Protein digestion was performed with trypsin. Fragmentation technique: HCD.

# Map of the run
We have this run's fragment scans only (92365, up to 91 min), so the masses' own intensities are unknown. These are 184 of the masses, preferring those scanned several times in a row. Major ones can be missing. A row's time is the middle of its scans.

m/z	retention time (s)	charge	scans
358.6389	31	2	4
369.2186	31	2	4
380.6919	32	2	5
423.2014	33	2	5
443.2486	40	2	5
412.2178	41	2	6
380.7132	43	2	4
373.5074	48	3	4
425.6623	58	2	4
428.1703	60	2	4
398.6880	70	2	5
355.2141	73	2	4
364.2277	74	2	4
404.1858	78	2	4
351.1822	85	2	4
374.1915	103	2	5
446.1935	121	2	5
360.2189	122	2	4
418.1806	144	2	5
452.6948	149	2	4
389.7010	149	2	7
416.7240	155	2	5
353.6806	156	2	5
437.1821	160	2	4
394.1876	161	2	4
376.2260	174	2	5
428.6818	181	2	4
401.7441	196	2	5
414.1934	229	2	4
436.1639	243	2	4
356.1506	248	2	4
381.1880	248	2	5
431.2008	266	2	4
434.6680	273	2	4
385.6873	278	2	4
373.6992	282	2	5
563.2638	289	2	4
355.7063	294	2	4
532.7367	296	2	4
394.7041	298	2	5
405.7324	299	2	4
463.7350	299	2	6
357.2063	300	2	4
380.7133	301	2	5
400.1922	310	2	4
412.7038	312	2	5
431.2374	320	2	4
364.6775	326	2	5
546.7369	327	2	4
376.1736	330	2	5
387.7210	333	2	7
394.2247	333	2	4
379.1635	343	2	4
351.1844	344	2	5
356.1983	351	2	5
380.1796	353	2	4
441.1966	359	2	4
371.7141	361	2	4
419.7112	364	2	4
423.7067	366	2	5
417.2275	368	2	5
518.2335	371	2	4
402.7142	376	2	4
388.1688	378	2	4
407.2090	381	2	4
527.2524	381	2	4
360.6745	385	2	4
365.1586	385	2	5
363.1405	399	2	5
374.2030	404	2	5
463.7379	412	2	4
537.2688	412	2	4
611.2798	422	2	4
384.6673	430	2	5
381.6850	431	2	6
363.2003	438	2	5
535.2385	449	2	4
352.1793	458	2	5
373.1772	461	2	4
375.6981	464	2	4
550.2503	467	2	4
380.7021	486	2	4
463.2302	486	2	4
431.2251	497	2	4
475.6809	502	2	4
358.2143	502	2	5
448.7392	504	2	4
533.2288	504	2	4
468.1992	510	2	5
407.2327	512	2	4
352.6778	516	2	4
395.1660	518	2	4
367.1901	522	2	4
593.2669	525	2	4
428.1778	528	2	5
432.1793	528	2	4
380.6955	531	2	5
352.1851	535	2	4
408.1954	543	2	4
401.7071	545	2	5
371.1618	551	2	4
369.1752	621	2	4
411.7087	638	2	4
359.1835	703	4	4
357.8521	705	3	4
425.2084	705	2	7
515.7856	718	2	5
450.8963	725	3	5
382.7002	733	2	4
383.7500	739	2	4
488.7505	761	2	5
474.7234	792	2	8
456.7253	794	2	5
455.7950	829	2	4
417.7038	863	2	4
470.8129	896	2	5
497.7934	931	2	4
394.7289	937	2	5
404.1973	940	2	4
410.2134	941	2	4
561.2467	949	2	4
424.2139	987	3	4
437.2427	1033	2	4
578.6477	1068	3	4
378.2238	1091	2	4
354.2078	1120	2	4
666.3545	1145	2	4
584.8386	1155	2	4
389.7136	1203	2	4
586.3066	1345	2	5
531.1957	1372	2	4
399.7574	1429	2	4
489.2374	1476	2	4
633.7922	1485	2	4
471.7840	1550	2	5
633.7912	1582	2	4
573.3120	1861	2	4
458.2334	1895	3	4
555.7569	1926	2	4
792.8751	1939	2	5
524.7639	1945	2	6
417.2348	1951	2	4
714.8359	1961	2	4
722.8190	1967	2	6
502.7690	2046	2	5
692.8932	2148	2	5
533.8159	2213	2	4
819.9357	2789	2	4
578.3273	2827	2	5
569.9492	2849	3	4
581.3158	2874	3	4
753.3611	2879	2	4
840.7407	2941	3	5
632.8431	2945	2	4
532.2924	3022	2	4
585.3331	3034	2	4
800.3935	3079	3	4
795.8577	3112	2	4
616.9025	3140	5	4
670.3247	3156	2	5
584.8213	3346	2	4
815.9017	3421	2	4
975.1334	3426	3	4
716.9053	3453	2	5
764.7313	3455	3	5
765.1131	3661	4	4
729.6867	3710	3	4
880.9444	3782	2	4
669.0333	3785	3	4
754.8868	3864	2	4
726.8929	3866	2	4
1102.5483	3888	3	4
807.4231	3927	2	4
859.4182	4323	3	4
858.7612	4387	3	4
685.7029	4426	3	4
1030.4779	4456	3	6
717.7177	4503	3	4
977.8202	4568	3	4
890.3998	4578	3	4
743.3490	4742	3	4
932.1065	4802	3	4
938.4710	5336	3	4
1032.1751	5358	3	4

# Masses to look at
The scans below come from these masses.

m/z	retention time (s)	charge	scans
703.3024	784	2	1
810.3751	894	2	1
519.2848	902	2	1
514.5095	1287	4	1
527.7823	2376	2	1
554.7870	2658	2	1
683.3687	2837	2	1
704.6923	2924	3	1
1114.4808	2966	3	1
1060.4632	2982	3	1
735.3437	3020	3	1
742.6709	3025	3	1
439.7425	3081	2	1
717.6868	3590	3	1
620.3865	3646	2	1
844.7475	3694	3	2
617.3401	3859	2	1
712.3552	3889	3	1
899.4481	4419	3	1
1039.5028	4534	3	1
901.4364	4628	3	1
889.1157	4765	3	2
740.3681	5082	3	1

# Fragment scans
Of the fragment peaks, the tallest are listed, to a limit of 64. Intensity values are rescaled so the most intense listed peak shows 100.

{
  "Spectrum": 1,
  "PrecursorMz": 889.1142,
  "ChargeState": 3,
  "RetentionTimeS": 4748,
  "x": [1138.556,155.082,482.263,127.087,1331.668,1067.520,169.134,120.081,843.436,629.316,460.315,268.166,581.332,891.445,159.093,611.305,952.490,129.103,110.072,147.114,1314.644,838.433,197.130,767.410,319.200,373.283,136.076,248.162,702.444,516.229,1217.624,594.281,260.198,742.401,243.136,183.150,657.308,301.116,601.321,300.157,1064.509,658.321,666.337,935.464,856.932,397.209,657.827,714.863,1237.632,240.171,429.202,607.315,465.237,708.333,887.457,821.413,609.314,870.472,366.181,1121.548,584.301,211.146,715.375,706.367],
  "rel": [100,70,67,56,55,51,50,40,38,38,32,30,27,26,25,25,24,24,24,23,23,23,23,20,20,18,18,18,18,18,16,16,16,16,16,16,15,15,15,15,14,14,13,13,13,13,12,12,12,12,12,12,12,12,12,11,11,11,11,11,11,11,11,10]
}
Fragment ions: [(110.072, "immonium H"), (127.087, "a2"), (129.103, "y1-H2O"), (136.076, "immonium Y"), (147.114, "y1"), (155.082, "b2"), (159.093, "immonium W"), (169.134, "int(PV-CO)"), (183.150, "int(PL-CO)"), (197.130, "int(PV)"), (211.146, "int(PL)"), (240.171, "a3"), (243.136, "int(LE)"), (248.162, "y2"), (268.166, "b3"), (301.116, "int(AN[Deamidated]N)"), (319.200, "y3"), (366.181, "int(LDH)"), (397.209, "b4"), (465.237, "y4-NH3"), (482.263, "y4"), (581.332, "y5"), (607.315, "b6-NH3"), (609.314, "b11++"), (657.827, "b12-NH3++"), (666.337, "b12++"), (714.863, "b13++"), (767.410, "y6"), (935.464, "y8-NH3"), (952.490, "y8"), (1067.520, "y9"), (1138.556, "y10"), (1217.624, "b11"), (1237.632, "y11"), (1314.644, "b12-NH3"), (1331.668, "b12")]
Best candidate: GPLENLLDHLDNPVAN[Deamidated]NAWVYATK
P(correct): 95%

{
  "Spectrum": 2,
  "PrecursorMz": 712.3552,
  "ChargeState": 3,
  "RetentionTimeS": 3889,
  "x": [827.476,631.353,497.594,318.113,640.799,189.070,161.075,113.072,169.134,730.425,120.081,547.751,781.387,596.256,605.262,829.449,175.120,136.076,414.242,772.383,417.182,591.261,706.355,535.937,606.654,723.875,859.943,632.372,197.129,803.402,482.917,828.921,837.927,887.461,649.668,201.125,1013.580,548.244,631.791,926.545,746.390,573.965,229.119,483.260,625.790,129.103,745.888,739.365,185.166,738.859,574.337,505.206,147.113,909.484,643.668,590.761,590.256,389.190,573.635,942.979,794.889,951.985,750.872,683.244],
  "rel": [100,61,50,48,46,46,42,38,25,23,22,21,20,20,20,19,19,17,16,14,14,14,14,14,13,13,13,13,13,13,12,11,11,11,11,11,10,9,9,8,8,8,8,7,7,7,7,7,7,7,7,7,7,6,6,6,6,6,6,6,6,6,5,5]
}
Fragment ions: [(161.075, "a2"), (169.134, "int(VP-CO)"), (175.120, "y1"), (189.070, "b2"), (197.129, "int(VP)"), (201.125, "int(LS)"), (229.119, "int(EV)"), (318.113, "b3"), (389.190, "a4"), (414.242, "y9++"), (417.182, "b4"), (483.260, "int(PVGGAT)"), (574.337, "y6"), (606.654, "y19+++"), (631.353, "y7"), (649.668, "y20+++"), (683.244, "b6"), (706.355, "parent-H2O+++"), (730.425, "y8"), (794.889, "y17-NH3++"), (803.402, "y17++"), (827.476, "y9"), (859.943, "y18++"), (909.484, "y19++"), (926.545, "y10"), (1013.580, "y11")]
Best candidate: GMEVIDTGAPLSVPVGGATLGR with a potassium ion in place of a proton (+37.956 Da); the site is not settled
P(correct): 45%
Also possible: GMEVIDTGAPISVPVGGATLGR, carrying a potassium ion in place of a proton (+37.956 Da) at an undetermined site [45%]

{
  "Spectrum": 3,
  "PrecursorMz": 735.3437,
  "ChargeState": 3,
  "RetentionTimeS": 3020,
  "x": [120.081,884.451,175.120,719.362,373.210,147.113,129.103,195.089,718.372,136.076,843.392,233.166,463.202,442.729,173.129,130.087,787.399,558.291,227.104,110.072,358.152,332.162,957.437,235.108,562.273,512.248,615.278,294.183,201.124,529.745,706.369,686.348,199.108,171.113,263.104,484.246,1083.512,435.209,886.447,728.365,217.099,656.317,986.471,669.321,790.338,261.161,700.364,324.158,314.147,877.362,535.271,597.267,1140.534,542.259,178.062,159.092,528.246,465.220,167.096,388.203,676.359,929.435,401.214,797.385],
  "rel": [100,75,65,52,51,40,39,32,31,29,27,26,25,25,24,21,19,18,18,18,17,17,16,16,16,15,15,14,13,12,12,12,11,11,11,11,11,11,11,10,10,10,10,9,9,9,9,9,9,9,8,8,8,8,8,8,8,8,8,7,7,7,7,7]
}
Fragment ions: [(120.081, "immonium F"), (129.103, "y1-H2O"), (130.087, "y1-NH3"), (147.113, "y1"), (235.108, "a2"), (263.104, "b2"), (314.147, "int(QGQ)"), (324.158, "int(PPE)"), (332.162, "a3"), (373.210, "y3"), (442.729, "y8++"), (484.246, "y4-NH3"), (512.248, "int(PTQGQ)"), (528.246, "int(PPEGF)"), (558.291, "y5"), (615.278, "int(PPEGFS)"), (669.321, "y6-NH3"), (686.348, "y6"), (787.399, "y7"), (790.338, "b7"), (884.451, "y8")]
Best candidate: FDPPEGFSIDNTPTQGQPEK
P(correct): 90%

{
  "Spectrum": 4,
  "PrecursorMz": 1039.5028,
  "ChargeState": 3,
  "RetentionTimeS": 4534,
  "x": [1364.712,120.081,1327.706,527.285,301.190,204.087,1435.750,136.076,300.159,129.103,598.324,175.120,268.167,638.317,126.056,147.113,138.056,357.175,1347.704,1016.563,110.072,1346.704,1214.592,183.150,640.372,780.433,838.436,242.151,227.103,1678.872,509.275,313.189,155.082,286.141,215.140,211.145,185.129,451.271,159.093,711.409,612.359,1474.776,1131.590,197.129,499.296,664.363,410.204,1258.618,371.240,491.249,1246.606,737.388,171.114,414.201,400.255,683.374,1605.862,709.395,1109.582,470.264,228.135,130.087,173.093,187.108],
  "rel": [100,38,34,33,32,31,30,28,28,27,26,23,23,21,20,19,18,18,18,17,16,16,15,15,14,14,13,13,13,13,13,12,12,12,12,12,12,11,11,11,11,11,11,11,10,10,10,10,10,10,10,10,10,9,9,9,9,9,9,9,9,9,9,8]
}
Fragment ions: [(110.072, "immonium H"), (120.081, "immonium F"), (136.076, "immonium Y"), (155.082, "b2-H2O"), (173.093, "b2"), (175.120, "y1"), (268.167, "b3-H2O"), (451.271, "y3"), (664.363, "y11++"), (780.433, "y6"), (1016.563, "y8"), (1131.590, "y9"), (1214.592, "y21++"), (1327.706, "y11"), (1474.776, "y12"), (1678.872, "y14")]
Best candidate: ATIANMSPEYGATMGFFPVDHVTLDYLR
P(correct): 90%

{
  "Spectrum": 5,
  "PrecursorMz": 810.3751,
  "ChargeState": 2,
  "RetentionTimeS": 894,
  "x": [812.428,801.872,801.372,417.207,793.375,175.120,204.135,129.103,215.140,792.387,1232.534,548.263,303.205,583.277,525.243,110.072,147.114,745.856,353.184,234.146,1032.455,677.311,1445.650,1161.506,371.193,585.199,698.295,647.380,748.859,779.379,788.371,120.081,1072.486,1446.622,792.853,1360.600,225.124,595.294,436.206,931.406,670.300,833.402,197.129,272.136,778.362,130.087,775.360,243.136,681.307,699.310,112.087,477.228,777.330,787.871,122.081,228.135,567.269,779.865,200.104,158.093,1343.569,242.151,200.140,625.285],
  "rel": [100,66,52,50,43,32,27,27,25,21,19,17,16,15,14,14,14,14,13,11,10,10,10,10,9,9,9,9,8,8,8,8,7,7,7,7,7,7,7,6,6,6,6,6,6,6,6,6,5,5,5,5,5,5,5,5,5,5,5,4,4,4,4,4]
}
Fragment ions: [(112.087, "immonium R-NH3"), (158.093, "y1-NH3"), (175.120, "y1"), (200.104, "int(QA)"), (215.140, "a2"), (225.124, "b2-H2O"), (242.151, "int(IQ)"), (243.136, "b2"), (272.136, "y2-NH3"), (353.184, "b3-H2O"), (371.193, "b3"), (417.207, "y7++"), (477.228, "y4"), (525.243, "y9++"), (548.263, "y5"), (625.285, "y11++"), (677.311, "y6"), (745.856, "y13++"), (801.372, "parent-H2O++"), (801.872, "parent-NH3++"), (833.402, "y7"), (931.406, "y8-NH3"), (1032.455, "y9-NH3"), (1072.486, "b9"), (1161.506, "y10-NH3"), (1232.534, "y11-NH3"), (1360.600, "y12-NH3"), (1445.650, "b13")]
Best candidate: EIQAETDREAGMNR
P(correct): 99%

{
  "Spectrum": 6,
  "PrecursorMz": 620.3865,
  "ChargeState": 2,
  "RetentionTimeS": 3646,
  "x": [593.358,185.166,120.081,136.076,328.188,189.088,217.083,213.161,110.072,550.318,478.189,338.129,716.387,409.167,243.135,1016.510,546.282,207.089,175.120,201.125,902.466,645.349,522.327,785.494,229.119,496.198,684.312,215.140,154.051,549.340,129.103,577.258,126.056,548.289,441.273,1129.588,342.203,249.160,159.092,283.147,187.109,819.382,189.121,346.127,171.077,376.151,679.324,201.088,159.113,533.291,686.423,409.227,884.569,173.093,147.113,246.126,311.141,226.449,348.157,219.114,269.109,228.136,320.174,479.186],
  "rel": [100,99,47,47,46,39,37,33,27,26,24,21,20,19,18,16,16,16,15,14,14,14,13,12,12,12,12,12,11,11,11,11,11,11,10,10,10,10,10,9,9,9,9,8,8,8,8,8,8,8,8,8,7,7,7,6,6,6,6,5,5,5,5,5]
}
Fragment ions: [(175.120, "y1"), (215.140, "a2"), (243.135, "b2"), (686.423, "y6"), (785.494, "y7"), (884.569, "y8")]
Best candidate: IELVVTSPLLR
P(correct): 90%

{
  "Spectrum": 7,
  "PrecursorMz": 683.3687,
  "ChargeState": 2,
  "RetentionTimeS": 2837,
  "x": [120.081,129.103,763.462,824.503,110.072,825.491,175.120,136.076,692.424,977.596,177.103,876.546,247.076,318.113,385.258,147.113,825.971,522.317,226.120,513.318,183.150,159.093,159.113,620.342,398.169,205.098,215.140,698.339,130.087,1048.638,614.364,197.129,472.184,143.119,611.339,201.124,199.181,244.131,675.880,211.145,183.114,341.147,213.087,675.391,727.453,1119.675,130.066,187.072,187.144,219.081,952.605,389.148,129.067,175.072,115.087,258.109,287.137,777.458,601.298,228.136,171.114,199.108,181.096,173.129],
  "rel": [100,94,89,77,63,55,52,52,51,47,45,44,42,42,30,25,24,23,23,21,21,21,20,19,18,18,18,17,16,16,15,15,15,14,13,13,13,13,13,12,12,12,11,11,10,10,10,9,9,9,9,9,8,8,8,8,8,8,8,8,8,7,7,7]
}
Fragment ions: [(110.072, "immonium H"), (175.120, "y1"), (219.081, "a2"), (226.120, "int(AAT-H2O)"), (244.131, "int(AAT)"), (247.076, "b2"), (258.109, "int(DAA)"), (318.113, "b3"), (385.258, "y3"), (389.148, "b4"), (472.184, "b5-H2O"), (522.317, "y4"), (675.391, "y6-NH3"), (692.424, "y6"), (763.462, "y7"), (876.546, "y8"), (977.596, "y9"), (1048.638, "y10"), (1119.675, "y11")]
Best candidate: MDAATIAGLHPLR
P(correct): 99%

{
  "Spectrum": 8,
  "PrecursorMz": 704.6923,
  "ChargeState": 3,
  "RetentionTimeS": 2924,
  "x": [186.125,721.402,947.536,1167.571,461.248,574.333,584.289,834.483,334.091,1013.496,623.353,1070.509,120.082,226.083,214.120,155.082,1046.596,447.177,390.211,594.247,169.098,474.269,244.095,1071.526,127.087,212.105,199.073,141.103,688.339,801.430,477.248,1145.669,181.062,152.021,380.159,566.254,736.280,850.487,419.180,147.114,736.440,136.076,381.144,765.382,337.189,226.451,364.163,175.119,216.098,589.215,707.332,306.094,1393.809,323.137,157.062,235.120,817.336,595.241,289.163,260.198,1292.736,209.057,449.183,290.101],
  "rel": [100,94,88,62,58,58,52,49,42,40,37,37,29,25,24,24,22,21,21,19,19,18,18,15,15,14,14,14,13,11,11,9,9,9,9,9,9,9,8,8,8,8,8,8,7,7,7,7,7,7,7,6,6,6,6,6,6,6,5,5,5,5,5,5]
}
Fragment ions: [(120.082, "immonium F"), (147.114, "y1"), (186.125, "a2"), (214.120, "b2"), (260.198, "y2"), (290.101, "int(SSD)"), (364.163, "int(PHE)"), (474.269, "y8++"), (477.248, "int(LPHE)"), (623.353, "y5"), (736.440, "y6"), (850.487, "y7"), (947.536, "y8"), (1046.596, "y9"), (1145.669, "y10"), (1292.736, "y11"), (1393.809, "y12")]
Best candidate: NVSSDSETFVVPNLPHEIK
P(correct): 99%

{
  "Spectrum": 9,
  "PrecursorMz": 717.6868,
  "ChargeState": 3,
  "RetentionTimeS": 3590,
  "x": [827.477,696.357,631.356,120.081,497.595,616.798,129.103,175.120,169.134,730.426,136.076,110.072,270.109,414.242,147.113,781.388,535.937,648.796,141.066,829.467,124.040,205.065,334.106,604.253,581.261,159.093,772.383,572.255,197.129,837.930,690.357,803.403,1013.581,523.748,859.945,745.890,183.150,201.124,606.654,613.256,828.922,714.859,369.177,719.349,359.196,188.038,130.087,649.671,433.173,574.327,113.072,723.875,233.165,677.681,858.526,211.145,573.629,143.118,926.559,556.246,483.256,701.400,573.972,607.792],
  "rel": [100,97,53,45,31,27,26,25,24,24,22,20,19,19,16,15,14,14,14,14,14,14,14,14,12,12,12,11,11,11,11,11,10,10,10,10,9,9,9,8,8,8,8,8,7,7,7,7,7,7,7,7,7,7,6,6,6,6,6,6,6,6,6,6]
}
Fragment ions: [(141.066, "b2-CH4SO"), (175.120, "y1"), (205.065, "b2"), (270.109, "b3-CH4SO"), (334.106, "b3"), (369.177, "b4-CH4SO"), (414.242, "y9++"), (433.173, "b4"), (483.256, "int(PVGGAT)"), (574.327, "y6"), (606.654, "y19+++"), (631.356, "y7"), (649.671, "y20+++"), (696.357, "parent-CH4SO+++"), (730.426, "y8"), (803.403, "y17++"), (827.477, "y9"), (859.945, "y18++"), (1013.581, "y11")]
Best candidate: GM[Oxidation]EVIDTGAPLSVPVGGATLGR, carrying a calcium ion in place of two protons (+37.947 Da) at an undetermined site
P(correct): 45%
Also possible: GM[Oxidation]EVIDTGAPISVPVGGATLGR, carrying a calcium ion in place of two protons (+37.947 Da) at an undetermined site [45%]

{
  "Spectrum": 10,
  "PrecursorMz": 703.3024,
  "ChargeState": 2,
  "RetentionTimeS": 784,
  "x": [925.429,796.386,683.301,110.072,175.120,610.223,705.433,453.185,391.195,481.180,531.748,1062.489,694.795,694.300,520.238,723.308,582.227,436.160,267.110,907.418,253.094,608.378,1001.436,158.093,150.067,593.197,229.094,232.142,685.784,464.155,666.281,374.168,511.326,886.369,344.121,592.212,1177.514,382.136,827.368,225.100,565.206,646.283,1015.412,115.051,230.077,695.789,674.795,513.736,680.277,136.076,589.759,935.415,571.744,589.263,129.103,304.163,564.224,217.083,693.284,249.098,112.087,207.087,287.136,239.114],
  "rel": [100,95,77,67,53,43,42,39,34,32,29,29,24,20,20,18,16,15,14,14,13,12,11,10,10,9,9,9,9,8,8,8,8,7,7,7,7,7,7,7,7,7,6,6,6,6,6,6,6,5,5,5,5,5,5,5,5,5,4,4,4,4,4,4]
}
Fragment ions: [(110.072, "immonium H"), (112.087, "immonium R-NH3"), (115.051, "b2"), (136.076, "immonium Y"), (158.093, "y1-NH3"), (175.120, "y1"), (217.083, "int(ES)"), (225.100, "int(DH-CO)"), (229.094, "b3"), (230.077, "int(ND)"), (239.114, "int(HE-CO)"), (249.098, "int(HE-H2O)"), (253.094, "int(DH)"), (267.110, "int(HE)"), (287.136, "y2-NH3"), (304.163, "y2"), (344.121, "b4"), (374.168, "y3-NH3"), (382.136, "int(DHE)"), (391.195, "y3"), (453.185, "a5"), (464.155, "b5-NH3"), (481.180, "b5"), (520.238, "y4"), (531.748, "y8++"), (582.227, "a6"), (589.263, "y9++"), (589.759, "y9++ iso1"), (592.212, "b6-H2O"), (593.197, "b6-NH3"), (610.223, "b6"), (646.283, "y10++"), (666.281, "y5-NH3"), (674.795, "y11++"), (683.301, "y5"), (694.300, "parent-H2O++"), (694.795, "parent-NH3++"), (723.308, "b7"), (796.386, "y6"), (886.369, "b8"), (907.418, "y7-H2O"), (925.429, "y7"), (1015.412, "b9"), (1062.489, "y8"), (1177.514, "y9")]
Best candidate: GGNDHEIYESER
P(correct): 99%

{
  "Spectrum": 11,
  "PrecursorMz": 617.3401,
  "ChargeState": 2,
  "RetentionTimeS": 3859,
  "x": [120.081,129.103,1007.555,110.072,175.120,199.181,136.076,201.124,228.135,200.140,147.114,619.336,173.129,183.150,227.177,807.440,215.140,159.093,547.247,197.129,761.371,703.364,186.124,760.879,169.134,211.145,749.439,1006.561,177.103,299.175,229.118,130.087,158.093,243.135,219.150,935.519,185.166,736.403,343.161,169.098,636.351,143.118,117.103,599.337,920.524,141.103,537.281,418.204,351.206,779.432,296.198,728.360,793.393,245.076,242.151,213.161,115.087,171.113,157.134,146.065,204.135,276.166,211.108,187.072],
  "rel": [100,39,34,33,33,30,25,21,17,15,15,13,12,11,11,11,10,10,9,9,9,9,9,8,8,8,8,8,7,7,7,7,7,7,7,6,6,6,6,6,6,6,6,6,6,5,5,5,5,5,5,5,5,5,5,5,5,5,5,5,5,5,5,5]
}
Fragment ions: [(120.081, "immonium F"), (158.093, "y1-NH3"), (159.093, "immonium W"), (175.120, "y1"), (200.140, "a2"), (211.108, "b2-NH3"), (228.135, "b2"), (276.166, "y2"), (299.175, "b3"), (537.281, "y5"), (636.351, "y6"), (749.439, "y7"), (935.519, "y8"), (1006.561, "y9")]
Best candidate: NLAWLVGGFTR
P(correct): 99%

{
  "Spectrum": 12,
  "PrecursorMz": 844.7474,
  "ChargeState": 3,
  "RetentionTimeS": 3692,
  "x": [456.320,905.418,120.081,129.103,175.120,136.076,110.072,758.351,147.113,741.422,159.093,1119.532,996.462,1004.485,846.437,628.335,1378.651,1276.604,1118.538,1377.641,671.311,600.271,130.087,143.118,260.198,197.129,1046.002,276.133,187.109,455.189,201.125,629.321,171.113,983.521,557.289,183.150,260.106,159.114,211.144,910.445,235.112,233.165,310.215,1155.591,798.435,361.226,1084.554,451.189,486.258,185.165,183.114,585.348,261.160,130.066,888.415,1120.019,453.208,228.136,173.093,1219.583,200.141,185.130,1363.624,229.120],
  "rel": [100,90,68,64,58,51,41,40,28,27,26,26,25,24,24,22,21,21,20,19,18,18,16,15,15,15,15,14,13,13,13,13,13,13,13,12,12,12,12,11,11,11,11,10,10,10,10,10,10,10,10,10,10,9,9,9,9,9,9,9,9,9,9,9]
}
Fragment ions: [(120.081, "immonium F"), (136.076, "immonium Y"), (143.118, "int(LG-CO)"), (171.113, "int(LG)"), (173.093, "int(TA)"), (175.120, "y1"), (185.130, "int(IA)"), (228.136, "int(LGG)"), (453.208, "y3"), (486.258, "b4"), (557.289, "b5"), (600.271, "y4"), (628.335, "b6"), (671.311, "y5"), (741.422, "b7"), (758.351, "y6"), (798.435, "b8"), (905.418, "y7"), (983.521, "b10"), (1004.485, "y8"), (1084.554, "b11"), (1118.538, "y9"), (1119.532, "y9 iso1"), (1155.591, "b12"), (1219.583, "y10"), (1276.604, "y11"), (1377.641, "y12"), (1378.651, "y12 iso1")]
Best candidate: KDEIAALGGQTATGTNVFSAFYDR
P(correct): 99%

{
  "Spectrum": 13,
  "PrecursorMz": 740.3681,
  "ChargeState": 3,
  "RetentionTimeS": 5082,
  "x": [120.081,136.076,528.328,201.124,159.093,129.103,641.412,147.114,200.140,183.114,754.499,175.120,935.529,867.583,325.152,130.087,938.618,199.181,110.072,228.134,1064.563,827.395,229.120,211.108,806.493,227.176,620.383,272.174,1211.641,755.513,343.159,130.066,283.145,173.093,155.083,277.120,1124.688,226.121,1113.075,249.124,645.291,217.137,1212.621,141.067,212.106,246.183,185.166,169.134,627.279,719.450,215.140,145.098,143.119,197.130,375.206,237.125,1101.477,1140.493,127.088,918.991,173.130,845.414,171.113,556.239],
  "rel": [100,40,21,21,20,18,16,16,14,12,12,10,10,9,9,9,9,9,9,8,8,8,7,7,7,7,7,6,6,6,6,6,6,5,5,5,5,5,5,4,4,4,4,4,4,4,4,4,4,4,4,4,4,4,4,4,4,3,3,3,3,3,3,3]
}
Fragment ions: [(120.081, "immonium F"), (129.103, "y1-H2O"), (130.087, "y1-NH3"), (136.076, "immonium Y"), (143.119, "int(AV-CO)"), (145.098, "a2"), (147.114, "y1"), (155.083, "b2-H2O"), (171.113, "int(AV)"), (173.093, "b2"), (173.130, "int(VT-CO)"), (183.114, "int(VT-H2O)"), (201.124, "int(VT)"), (212.106, "b3-H2O"), (246.183, "y2"), (249.124, "int(FE-CO)"), (277.120, "int(FE)"), (375.206, "int(NFL)"), (556.239, "b7-H2O"), (620.383, "y5"), (627.279, "b8-H2O"), (645.291, "b8"), (719.450, "y6"), (806.493, "y7"), (827.395, "b10-H2O"), (845.414, "b10"), (935.529, "y8"), (1064.563, "y9"), (1211.641, "y10")]
Best candidate: ATGDAASAVTYFEESVNFLVK
P(correct): 99%

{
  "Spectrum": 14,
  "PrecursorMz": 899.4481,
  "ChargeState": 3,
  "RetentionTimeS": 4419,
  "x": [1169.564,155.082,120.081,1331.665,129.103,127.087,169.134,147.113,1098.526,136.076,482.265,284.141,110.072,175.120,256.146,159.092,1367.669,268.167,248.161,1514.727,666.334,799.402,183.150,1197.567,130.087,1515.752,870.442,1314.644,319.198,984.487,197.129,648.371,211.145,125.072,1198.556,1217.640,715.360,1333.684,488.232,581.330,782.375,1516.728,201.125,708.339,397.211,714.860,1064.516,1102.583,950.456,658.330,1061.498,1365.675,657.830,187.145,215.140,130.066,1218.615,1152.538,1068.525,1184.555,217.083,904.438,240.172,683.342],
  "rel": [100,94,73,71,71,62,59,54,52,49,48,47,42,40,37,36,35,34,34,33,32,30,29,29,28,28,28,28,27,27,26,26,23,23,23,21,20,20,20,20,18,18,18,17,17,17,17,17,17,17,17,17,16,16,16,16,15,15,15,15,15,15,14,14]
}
Relative to scan 1, the neutral mass is about 31.00 Da heavier. Shared peaks include scan 1's b12, b12++, b13++, y1, y2, y3, y4 and y5. Moved by the same mass: scan 1's y9 to 1098.526, y10 to 1169.564.
Fragment ions: [(110.072, "immonium H"), (127.087, "a2"), (129.103, "y1-H2O"), (130.087, "y1-NH3"), (136.076, "immonium Y"), (147.113, "y1"), (155.082, "b2"), (159.092, "immonium W"), (169.134, "int(PV-CO)"), (183.150, "int(PL-CO)"), (197.129, "int(PV)"), (211.145, "int(PL)"), (240.172, "a3"), (248.161, "y2"), (268.167, "b3"), (319.198, "y3"), (397.211, "b4"), (482.265, "y4"), (581.330, "y5"), (657.830, "b12-NH3++"), (658.330, "b12-NH3++ iso1"), (666.334, "b12++"), (683.342, "y12++"), (714.860, "b13++"), (715.360, "b13++ iso1"), (782.375, "y6-NH3"), (799.402, "y6"), (870.442, "y7"), (984.487, "y8"), (1098.526, "y9"), (1102.583, "b10"), (1152.538, "y10-NH3"), (1169.564, "y10"), (1217.640, "b11"), (1314.644, "b12-NH3"), (1331.665, "b12"), (1365.675, "y12")]
Best candidate: GPLENLLDHLDNPVANNAW[Dioxidation]VYATK
P(correct): 90%

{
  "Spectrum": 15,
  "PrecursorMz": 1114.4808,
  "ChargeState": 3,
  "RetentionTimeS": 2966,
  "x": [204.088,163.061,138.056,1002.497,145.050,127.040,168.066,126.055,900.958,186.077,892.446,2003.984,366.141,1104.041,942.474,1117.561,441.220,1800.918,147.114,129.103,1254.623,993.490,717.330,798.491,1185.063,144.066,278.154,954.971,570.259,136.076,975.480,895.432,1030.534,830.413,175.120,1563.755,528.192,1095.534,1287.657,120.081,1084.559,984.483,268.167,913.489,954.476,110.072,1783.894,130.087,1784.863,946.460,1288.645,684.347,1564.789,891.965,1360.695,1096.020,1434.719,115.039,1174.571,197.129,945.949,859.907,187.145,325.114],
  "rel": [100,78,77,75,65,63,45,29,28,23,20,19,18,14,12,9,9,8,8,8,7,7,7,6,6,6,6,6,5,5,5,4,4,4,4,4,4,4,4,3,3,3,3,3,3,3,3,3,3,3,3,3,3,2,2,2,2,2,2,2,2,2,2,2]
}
Fragment ions: [(110.072, "immonium H"), (120.081, "immonium F"), (129.103, "y1-H2O"), (130.087, "y1-NH3"), (136.076, "immonium Y"), (138.056, "HexNAc fragment oxonium"), (144.066, "HexNAc fragment oxonium"), (147.114, "y1"), (168.066, "HexNAc-2H2O oxonium"), (186.077, "HexNAc-H2O oxonium"), (187.145, "a2"), (197.129, "b2-H2O"), (204.088, "HexNAc oxonium"), (268.167, "b3-H2O"), (278.154, "y2"), (366.141, "HexHexNAc oxonium"), (441.220, "y3"), (528.192, "Hex2HexNAc oxonium"), (570.259, "y4"), (684.347, "b6"), (717.330, "y5"), (830.413, "y6"), (900.958, "Y0++"), (954.476, "b9-NH3"), (1002.497, "Y1++"), (1030.534, "y8"), (1104.041, "Y2++"), (1117.561, "y9"), (1185.063, "Y3++"), (1254.623, "y10"), (1360.695, "b12"), (1800.918, "Y0"), (2003.984, "Y1")]
Best candidate: LTAFN[Glycan:HexNAc2Hex7]HSSLLFEYMK
P(correct): 90%

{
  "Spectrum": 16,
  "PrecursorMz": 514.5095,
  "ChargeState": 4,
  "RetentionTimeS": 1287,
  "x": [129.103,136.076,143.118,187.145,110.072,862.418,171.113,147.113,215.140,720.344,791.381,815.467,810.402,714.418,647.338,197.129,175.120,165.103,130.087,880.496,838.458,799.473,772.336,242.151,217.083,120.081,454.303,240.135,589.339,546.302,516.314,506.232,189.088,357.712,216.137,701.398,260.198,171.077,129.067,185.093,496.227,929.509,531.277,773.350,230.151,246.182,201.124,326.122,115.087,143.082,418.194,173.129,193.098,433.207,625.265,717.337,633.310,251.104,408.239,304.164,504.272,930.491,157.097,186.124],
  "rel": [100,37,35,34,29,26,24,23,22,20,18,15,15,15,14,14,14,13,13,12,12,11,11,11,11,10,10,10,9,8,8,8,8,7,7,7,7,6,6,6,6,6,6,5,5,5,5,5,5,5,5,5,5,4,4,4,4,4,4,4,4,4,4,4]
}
Fragment ions: [(110.072, "immonium H"), (129.103, "y1-H2O"), (130.087, "y1-NH3"), (136.076, "immonium Y"), (143.082, "b3-H2O++"), (147.113, "y1"), (173.129, "y3++"), (216.137, "b2"), (246.182, "y2"), (418.194, "b4"), (531.277, "b5"), (717.337, "b7"), (810.402, "y15-H2O++"), (880.496, "y8")]
Best candidate: SKSDLADYSAHPDHVSVVK
P(correct): 90%

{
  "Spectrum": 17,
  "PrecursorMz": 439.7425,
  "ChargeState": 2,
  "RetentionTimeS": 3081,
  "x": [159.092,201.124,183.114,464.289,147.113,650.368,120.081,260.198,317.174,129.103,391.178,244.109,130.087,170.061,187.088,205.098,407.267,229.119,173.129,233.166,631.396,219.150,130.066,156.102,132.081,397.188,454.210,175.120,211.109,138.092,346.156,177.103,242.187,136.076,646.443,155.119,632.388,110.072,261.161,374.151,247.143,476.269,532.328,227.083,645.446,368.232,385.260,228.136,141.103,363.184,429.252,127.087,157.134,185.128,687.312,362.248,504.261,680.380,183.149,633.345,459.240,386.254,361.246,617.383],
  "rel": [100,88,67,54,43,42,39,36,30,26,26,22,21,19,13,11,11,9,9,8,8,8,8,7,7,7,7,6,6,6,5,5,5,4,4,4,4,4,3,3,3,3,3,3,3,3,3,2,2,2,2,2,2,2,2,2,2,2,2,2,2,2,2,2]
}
Fragment ions: [(120.081, "immonium F"), (129.103, "y1-H2O"), (130.087, "y1-NH3"), (147.113, "y1"), (159.092, "immonium W"), (177.103, "int(GF-CO)"), (201.124, "a2"), (205.098, "int(GF)"), (211.109, "b2-H2O"), (229.119, "b2"), (233.166, "int(FL-CO)"), (242.187, "y2-H2O"), (244.109, "int(WG)"), (260.198, "y2"), (261.161, "int(FL)"), (317.174, "y5-NH3++"), (391.178, "int(WGF)"), (397.188, "b3-H2O"), (407.267, "y3"), (454.210, "b4-H2O"), (464.289, "y4"), (504.261, "int(WGFL)"), (633.345, "y5-NH3"), (650.368, "y5")]
Best candidate: EVWGFLK
P(correct): 90%

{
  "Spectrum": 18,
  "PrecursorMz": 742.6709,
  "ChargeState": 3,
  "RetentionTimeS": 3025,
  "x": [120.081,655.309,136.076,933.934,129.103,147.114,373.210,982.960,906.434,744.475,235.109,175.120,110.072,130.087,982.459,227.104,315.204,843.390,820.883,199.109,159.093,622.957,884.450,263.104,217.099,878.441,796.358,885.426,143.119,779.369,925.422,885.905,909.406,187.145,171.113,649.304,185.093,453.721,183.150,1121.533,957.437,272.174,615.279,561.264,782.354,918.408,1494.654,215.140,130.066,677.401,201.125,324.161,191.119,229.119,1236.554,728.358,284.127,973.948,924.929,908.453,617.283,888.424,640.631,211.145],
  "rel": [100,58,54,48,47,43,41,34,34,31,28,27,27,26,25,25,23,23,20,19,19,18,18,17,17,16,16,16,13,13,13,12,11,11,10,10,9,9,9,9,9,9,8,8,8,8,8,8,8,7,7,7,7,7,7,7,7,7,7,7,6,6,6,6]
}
Fragment ions: nothing assigned
Best candidate: unassigned

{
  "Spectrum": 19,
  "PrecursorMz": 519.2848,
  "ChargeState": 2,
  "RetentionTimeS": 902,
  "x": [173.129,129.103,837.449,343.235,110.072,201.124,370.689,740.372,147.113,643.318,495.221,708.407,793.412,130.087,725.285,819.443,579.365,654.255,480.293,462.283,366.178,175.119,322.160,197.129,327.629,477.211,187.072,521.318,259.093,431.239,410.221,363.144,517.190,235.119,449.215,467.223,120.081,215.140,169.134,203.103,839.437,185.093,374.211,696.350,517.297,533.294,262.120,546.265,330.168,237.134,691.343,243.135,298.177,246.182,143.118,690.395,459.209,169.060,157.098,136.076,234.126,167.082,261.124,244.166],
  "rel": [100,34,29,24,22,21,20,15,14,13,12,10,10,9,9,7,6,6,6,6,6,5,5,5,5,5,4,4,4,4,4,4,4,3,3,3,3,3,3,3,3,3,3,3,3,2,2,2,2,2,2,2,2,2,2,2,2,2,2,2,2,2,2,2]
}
Fragment ions: [(110.072, "immonium H"), (129.103, "y1-H2O"), (130.087, "y1-NH3"), (147.113, "y1"), (169.134, "int(PV-CO)"), (173.129, "a2"), (197.129, "int(PV)"), (201.124, "b2"), (215.140, "int(LE-CO)"), (235.119, "int(HP)"), (237.134, "int(VH)"), (243.135, "int(LE)"), (246.182, "y2"), (259.093, "int(EE)"), (330.168, "b3"), (343.235, "y3"), (366.178, "int(EVH)"), (410.221, "y7-H2O++"), (459.209, "b4"), (462.283, "y4-H2O"), (480.293, "y4"), (495.221, "int(EEVH)"), (579.365, "y5"), (690.395, "y6-H2O"), (708.407, "y6"), (819.443, "y7-H2O"), (837.449, "y7")]
Best candidate: SLEEVHPVK
P(correct): 99%

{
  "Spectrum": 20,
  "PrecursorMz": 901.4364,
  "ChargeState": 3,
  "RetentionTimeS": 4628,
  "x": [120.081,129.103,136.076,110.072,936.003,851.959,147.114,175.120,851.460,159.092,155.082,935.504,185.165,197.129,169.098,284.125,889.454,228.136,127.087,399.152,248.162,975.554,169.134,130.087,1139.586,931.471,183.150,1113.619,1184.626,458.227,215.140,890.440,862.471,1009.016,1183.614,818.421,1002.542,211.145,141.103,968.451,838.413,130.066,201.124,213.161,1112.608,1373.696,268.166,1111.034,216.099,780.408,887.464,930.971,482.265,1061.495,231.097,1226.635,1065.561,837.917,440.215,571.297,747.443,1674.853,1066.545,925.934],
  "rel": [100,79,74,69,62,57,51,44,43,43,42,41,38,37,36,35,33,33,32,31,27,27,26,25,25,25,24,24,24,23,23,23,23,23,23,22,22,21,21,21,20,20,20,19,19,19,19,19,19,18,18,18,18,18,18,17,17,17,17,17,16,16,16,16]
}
Fragment ions: [(110.072, "immonium H"), (127.087, "a2"), (129.103, "y1-H2O"), (130.087, "y1-NH3"), (136.076, "immonium Y"), (147.114, "y1"), (155.082, "b2"), (159.092, "immonium W"), (248.162, "y2"), (268.166, "b3"), (440.215, "int(LDNP)"), (482.265, "y4"), (968.451, "b18++"), (1061.495, "b19++"), (1066.545, "y9"), (1111.034, "b20++")]
Best candidate: GPLENLLDHLDNPVANNAWVYATK with a potassium ion in place of a proton (+37.956 Da) (unlocalised)
P(correct): 40%

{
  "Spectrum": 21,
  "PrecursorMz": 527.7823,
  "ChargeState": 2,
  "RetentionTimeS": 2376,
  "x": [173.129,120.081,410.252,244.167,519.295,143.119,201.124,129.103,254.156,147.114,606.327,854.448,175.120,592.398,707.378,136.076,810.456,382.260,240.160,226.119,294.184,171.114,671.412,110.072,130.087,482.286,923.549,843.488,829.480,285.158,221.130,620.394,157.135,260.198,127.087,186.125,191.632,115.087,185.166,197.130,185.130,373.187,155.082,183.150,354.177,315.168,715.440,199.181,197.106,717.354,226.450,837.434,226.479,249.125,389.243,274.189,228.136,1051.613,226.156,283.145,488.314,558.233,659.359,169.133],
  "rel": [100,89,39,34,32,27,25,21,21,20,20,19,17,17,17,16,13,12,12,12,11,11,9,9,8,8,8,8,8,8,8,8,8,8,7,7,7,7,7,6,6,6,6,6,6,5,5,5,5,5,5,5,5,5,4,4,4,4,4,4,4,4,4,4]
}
Fragment ions: [(120.081, "immonium F"), (129.103, "y1-H2O"), (130.087, "y1-NH3"), (147.114, "y1"), (173.129, "a2"), (201.124, "b2"), (221.130, "int(FT-CO)"), (226.119, "int(PQ)"), (249.125, "int(FT)"), (294.184, "y2"), (373.187, "int(PQF)"), (519.295, "y4"), (606.327, "y5"), (707.378, "y6"), (854.448, "y7")]
Best candidate: SLFTSPQFK
P(correct): 99%

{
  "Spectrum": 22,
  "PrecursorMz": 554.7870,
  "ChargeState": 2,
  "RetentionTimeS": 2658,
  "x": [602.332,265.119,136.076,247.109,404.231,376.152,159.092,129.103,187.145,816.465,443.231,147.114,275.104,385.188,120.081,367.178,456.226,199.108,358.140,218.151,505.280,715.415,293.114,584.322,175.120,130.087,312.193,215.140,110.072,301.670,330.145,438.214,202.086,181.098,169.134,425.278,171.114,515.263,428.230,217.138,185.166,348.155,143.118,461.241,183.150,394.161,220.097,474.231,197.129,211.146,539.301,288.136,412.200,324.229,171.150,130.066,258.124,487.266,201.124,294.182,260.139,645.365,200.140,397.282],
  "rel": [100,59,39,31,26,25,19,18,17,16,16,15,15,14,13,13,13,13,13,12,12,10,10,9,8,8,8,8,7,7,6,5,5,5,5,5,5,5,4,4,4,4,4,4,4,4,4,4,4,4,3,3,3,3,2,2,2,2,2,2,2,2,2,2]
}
Fragment ions: [(129.103, "y1-H2O"), (130.087, "y1-NH3"), (136.076, "immonium Y"), (147.114, "y1"), (159.092, "immonium W"), (171.114, "int(PT-CO)"), (181.098, "int(PT-H2O)"), (183.150, "int(LP-CO)"), (187.145, "int(TL-CO)"), (197.129, "int(TL-H2O)"), (199.108, "int(PT)"), (200.140, "y2-H2O"), (201.124, "y2-NH3"), (211.146, "int(LP)"), (215.140, "int(TL)"), (218.151, "y2"), (258.124, "int(WA)"), (260.139, "int(TW-CO)"), (265.119, "a2"), (275.104, "b2-H2O"), (288.136, "int(TW)"), (293.114, "b2"), (294.182, "int(TLP-H2O)"), (301.670, "y5++"), (312.193, "int(TLP)"), (367.178, "int(PTW-H2O)"), (376.152, "b3-H2O"), (385.188, "int(PTW)"), (394.161, "b3"), (404.231, "y3"), (456.226, "int(PTWA)"), (487.266, "y4-H2O"), (505.280, "y4"), (584.322, "y5-H2O"), (602.332, "y5"), (715.415, "y6"), (816.465, "y7")]
Best candidate: EYTLPTWAK
P(correct): 99%

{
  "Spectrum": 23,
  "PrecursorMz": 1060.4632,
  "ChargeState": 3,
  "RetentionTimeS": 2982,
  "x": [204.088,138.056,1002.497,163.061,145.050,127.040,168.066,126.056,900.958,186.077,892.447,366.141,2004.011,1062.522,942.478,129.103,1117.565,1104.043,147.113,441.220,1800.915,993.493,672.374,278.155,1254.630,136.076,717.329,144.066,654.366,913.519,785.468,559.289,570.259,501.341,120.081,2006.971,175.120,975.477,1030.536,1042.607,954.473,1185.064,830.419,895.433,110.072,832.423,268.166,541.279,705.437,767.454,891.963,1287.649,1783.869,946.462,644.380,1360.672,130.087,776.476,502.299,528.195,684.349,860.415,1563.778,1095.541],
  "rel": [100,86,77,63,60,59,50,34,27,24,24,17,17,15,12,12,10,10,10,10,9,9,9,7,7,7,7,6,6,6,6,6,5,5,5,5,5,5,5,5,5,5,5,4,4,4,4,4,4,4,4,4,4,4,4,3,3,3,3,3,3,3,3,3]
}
Fragment ions: [(110.072, "immonium H"), (120.081, "immonium F"), (129.103, "y1-H2O"), (130.087, "y1-NH3"), (136.076, "immonium Y"), (138.056, "HexNAc fragment oxonium"), (144.066, "HexNAc fragment oxonium"), (147.113, "y1"), (168.066, "HexNAc-2H2O oxonium"), (186.077, "HexNAc-H2O oxonium"), (204.088, "HexNAc oxonium"), (268.166, "b3-H2O"), (278.155, "y2"), (366.141, "HexHexNAc oxonium"), (441.220, "y3"), (528.195, "Hex2HexNAc oxonium"), (559.289, "y9++"), (570.259, "y4"), (684.349, "b6"), (717.329, "y5"), (830.419, "y6"), (900.958, "Y0++"), (954.473, "b9-NH3"), (1002.497, "Y1++"), (1030.536, "y8"), (1104.043, "Y2++"), (1117.565, "y9"), (1185.064, "Y3++"), (1254.630, "y10"), (1800.915, "Y0"), (2004.011, "Y1")]
Best candidate: LTAFN[Glycan:HexNAc2Hex6]HSSLLFEYMK
P(correct): 90%

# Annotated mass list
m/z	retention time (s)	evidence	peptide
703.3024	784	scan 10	GGNDHEIYESER
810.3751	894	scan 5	EIQAETDREAGMNR
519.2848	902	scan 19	SLEEVHPVK
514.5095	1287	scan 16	SKSDLADYSAHPDHVSVVK
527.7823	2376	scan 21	SLFTSPQFK
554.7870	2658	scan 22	EYTLPTWAK
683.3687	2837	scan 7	MDAATIAGLHPLR
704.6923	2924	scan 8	NVSSDSETFVVPNLPHEIK
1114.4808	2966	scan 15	LTAFN[Glycan:HexNAc2Hex7]HSSLLFEYMK
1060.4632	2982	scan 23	LTAFN[Glycan:HexNAc2Hex6]HSSLLFEYMK
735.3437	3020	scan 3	FDPPEGFSIDNTPTQGQPEK
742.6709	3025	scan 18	unlabelled
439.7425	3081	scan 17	EVWGFLK
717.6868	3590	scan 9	GM[Oxidation]EVIDTGAPLSVPVGGATLGR, carrying a calcium ion in place of two protons (+37.947 Da) at an undetermined site (I or L uncertain)
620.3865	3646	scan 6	IELVVTSPLLR
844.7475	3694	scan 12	KDEIAALGGQTATGTNVFSAFYDR
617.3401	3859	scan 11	NLAWLVGGFTR
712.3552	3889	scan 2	GMEVIDTGAPLSVPVGGATLGR + a potassium ion in place of a proton (+37.956 Da) (site open) (I or L uncertain)
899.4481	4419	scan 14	GPLENLLDHLDNPVANNAW[Dioxidation]VYATK
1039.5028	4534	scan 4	ATIANMSPEYGATMGFFPVDHVTLDYLR
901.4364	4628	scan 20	GPLENLLDHLDNPVANNAWVYATK with a potassium ion in place of a proton (+37.956 Da) (unlocalised) (only a guess)
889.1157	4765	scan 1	GPLENLLDHLDNPVAN[Deamidated]NAWVYATK
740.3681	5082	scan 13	ATGDAASAVTYFEESVNFLVK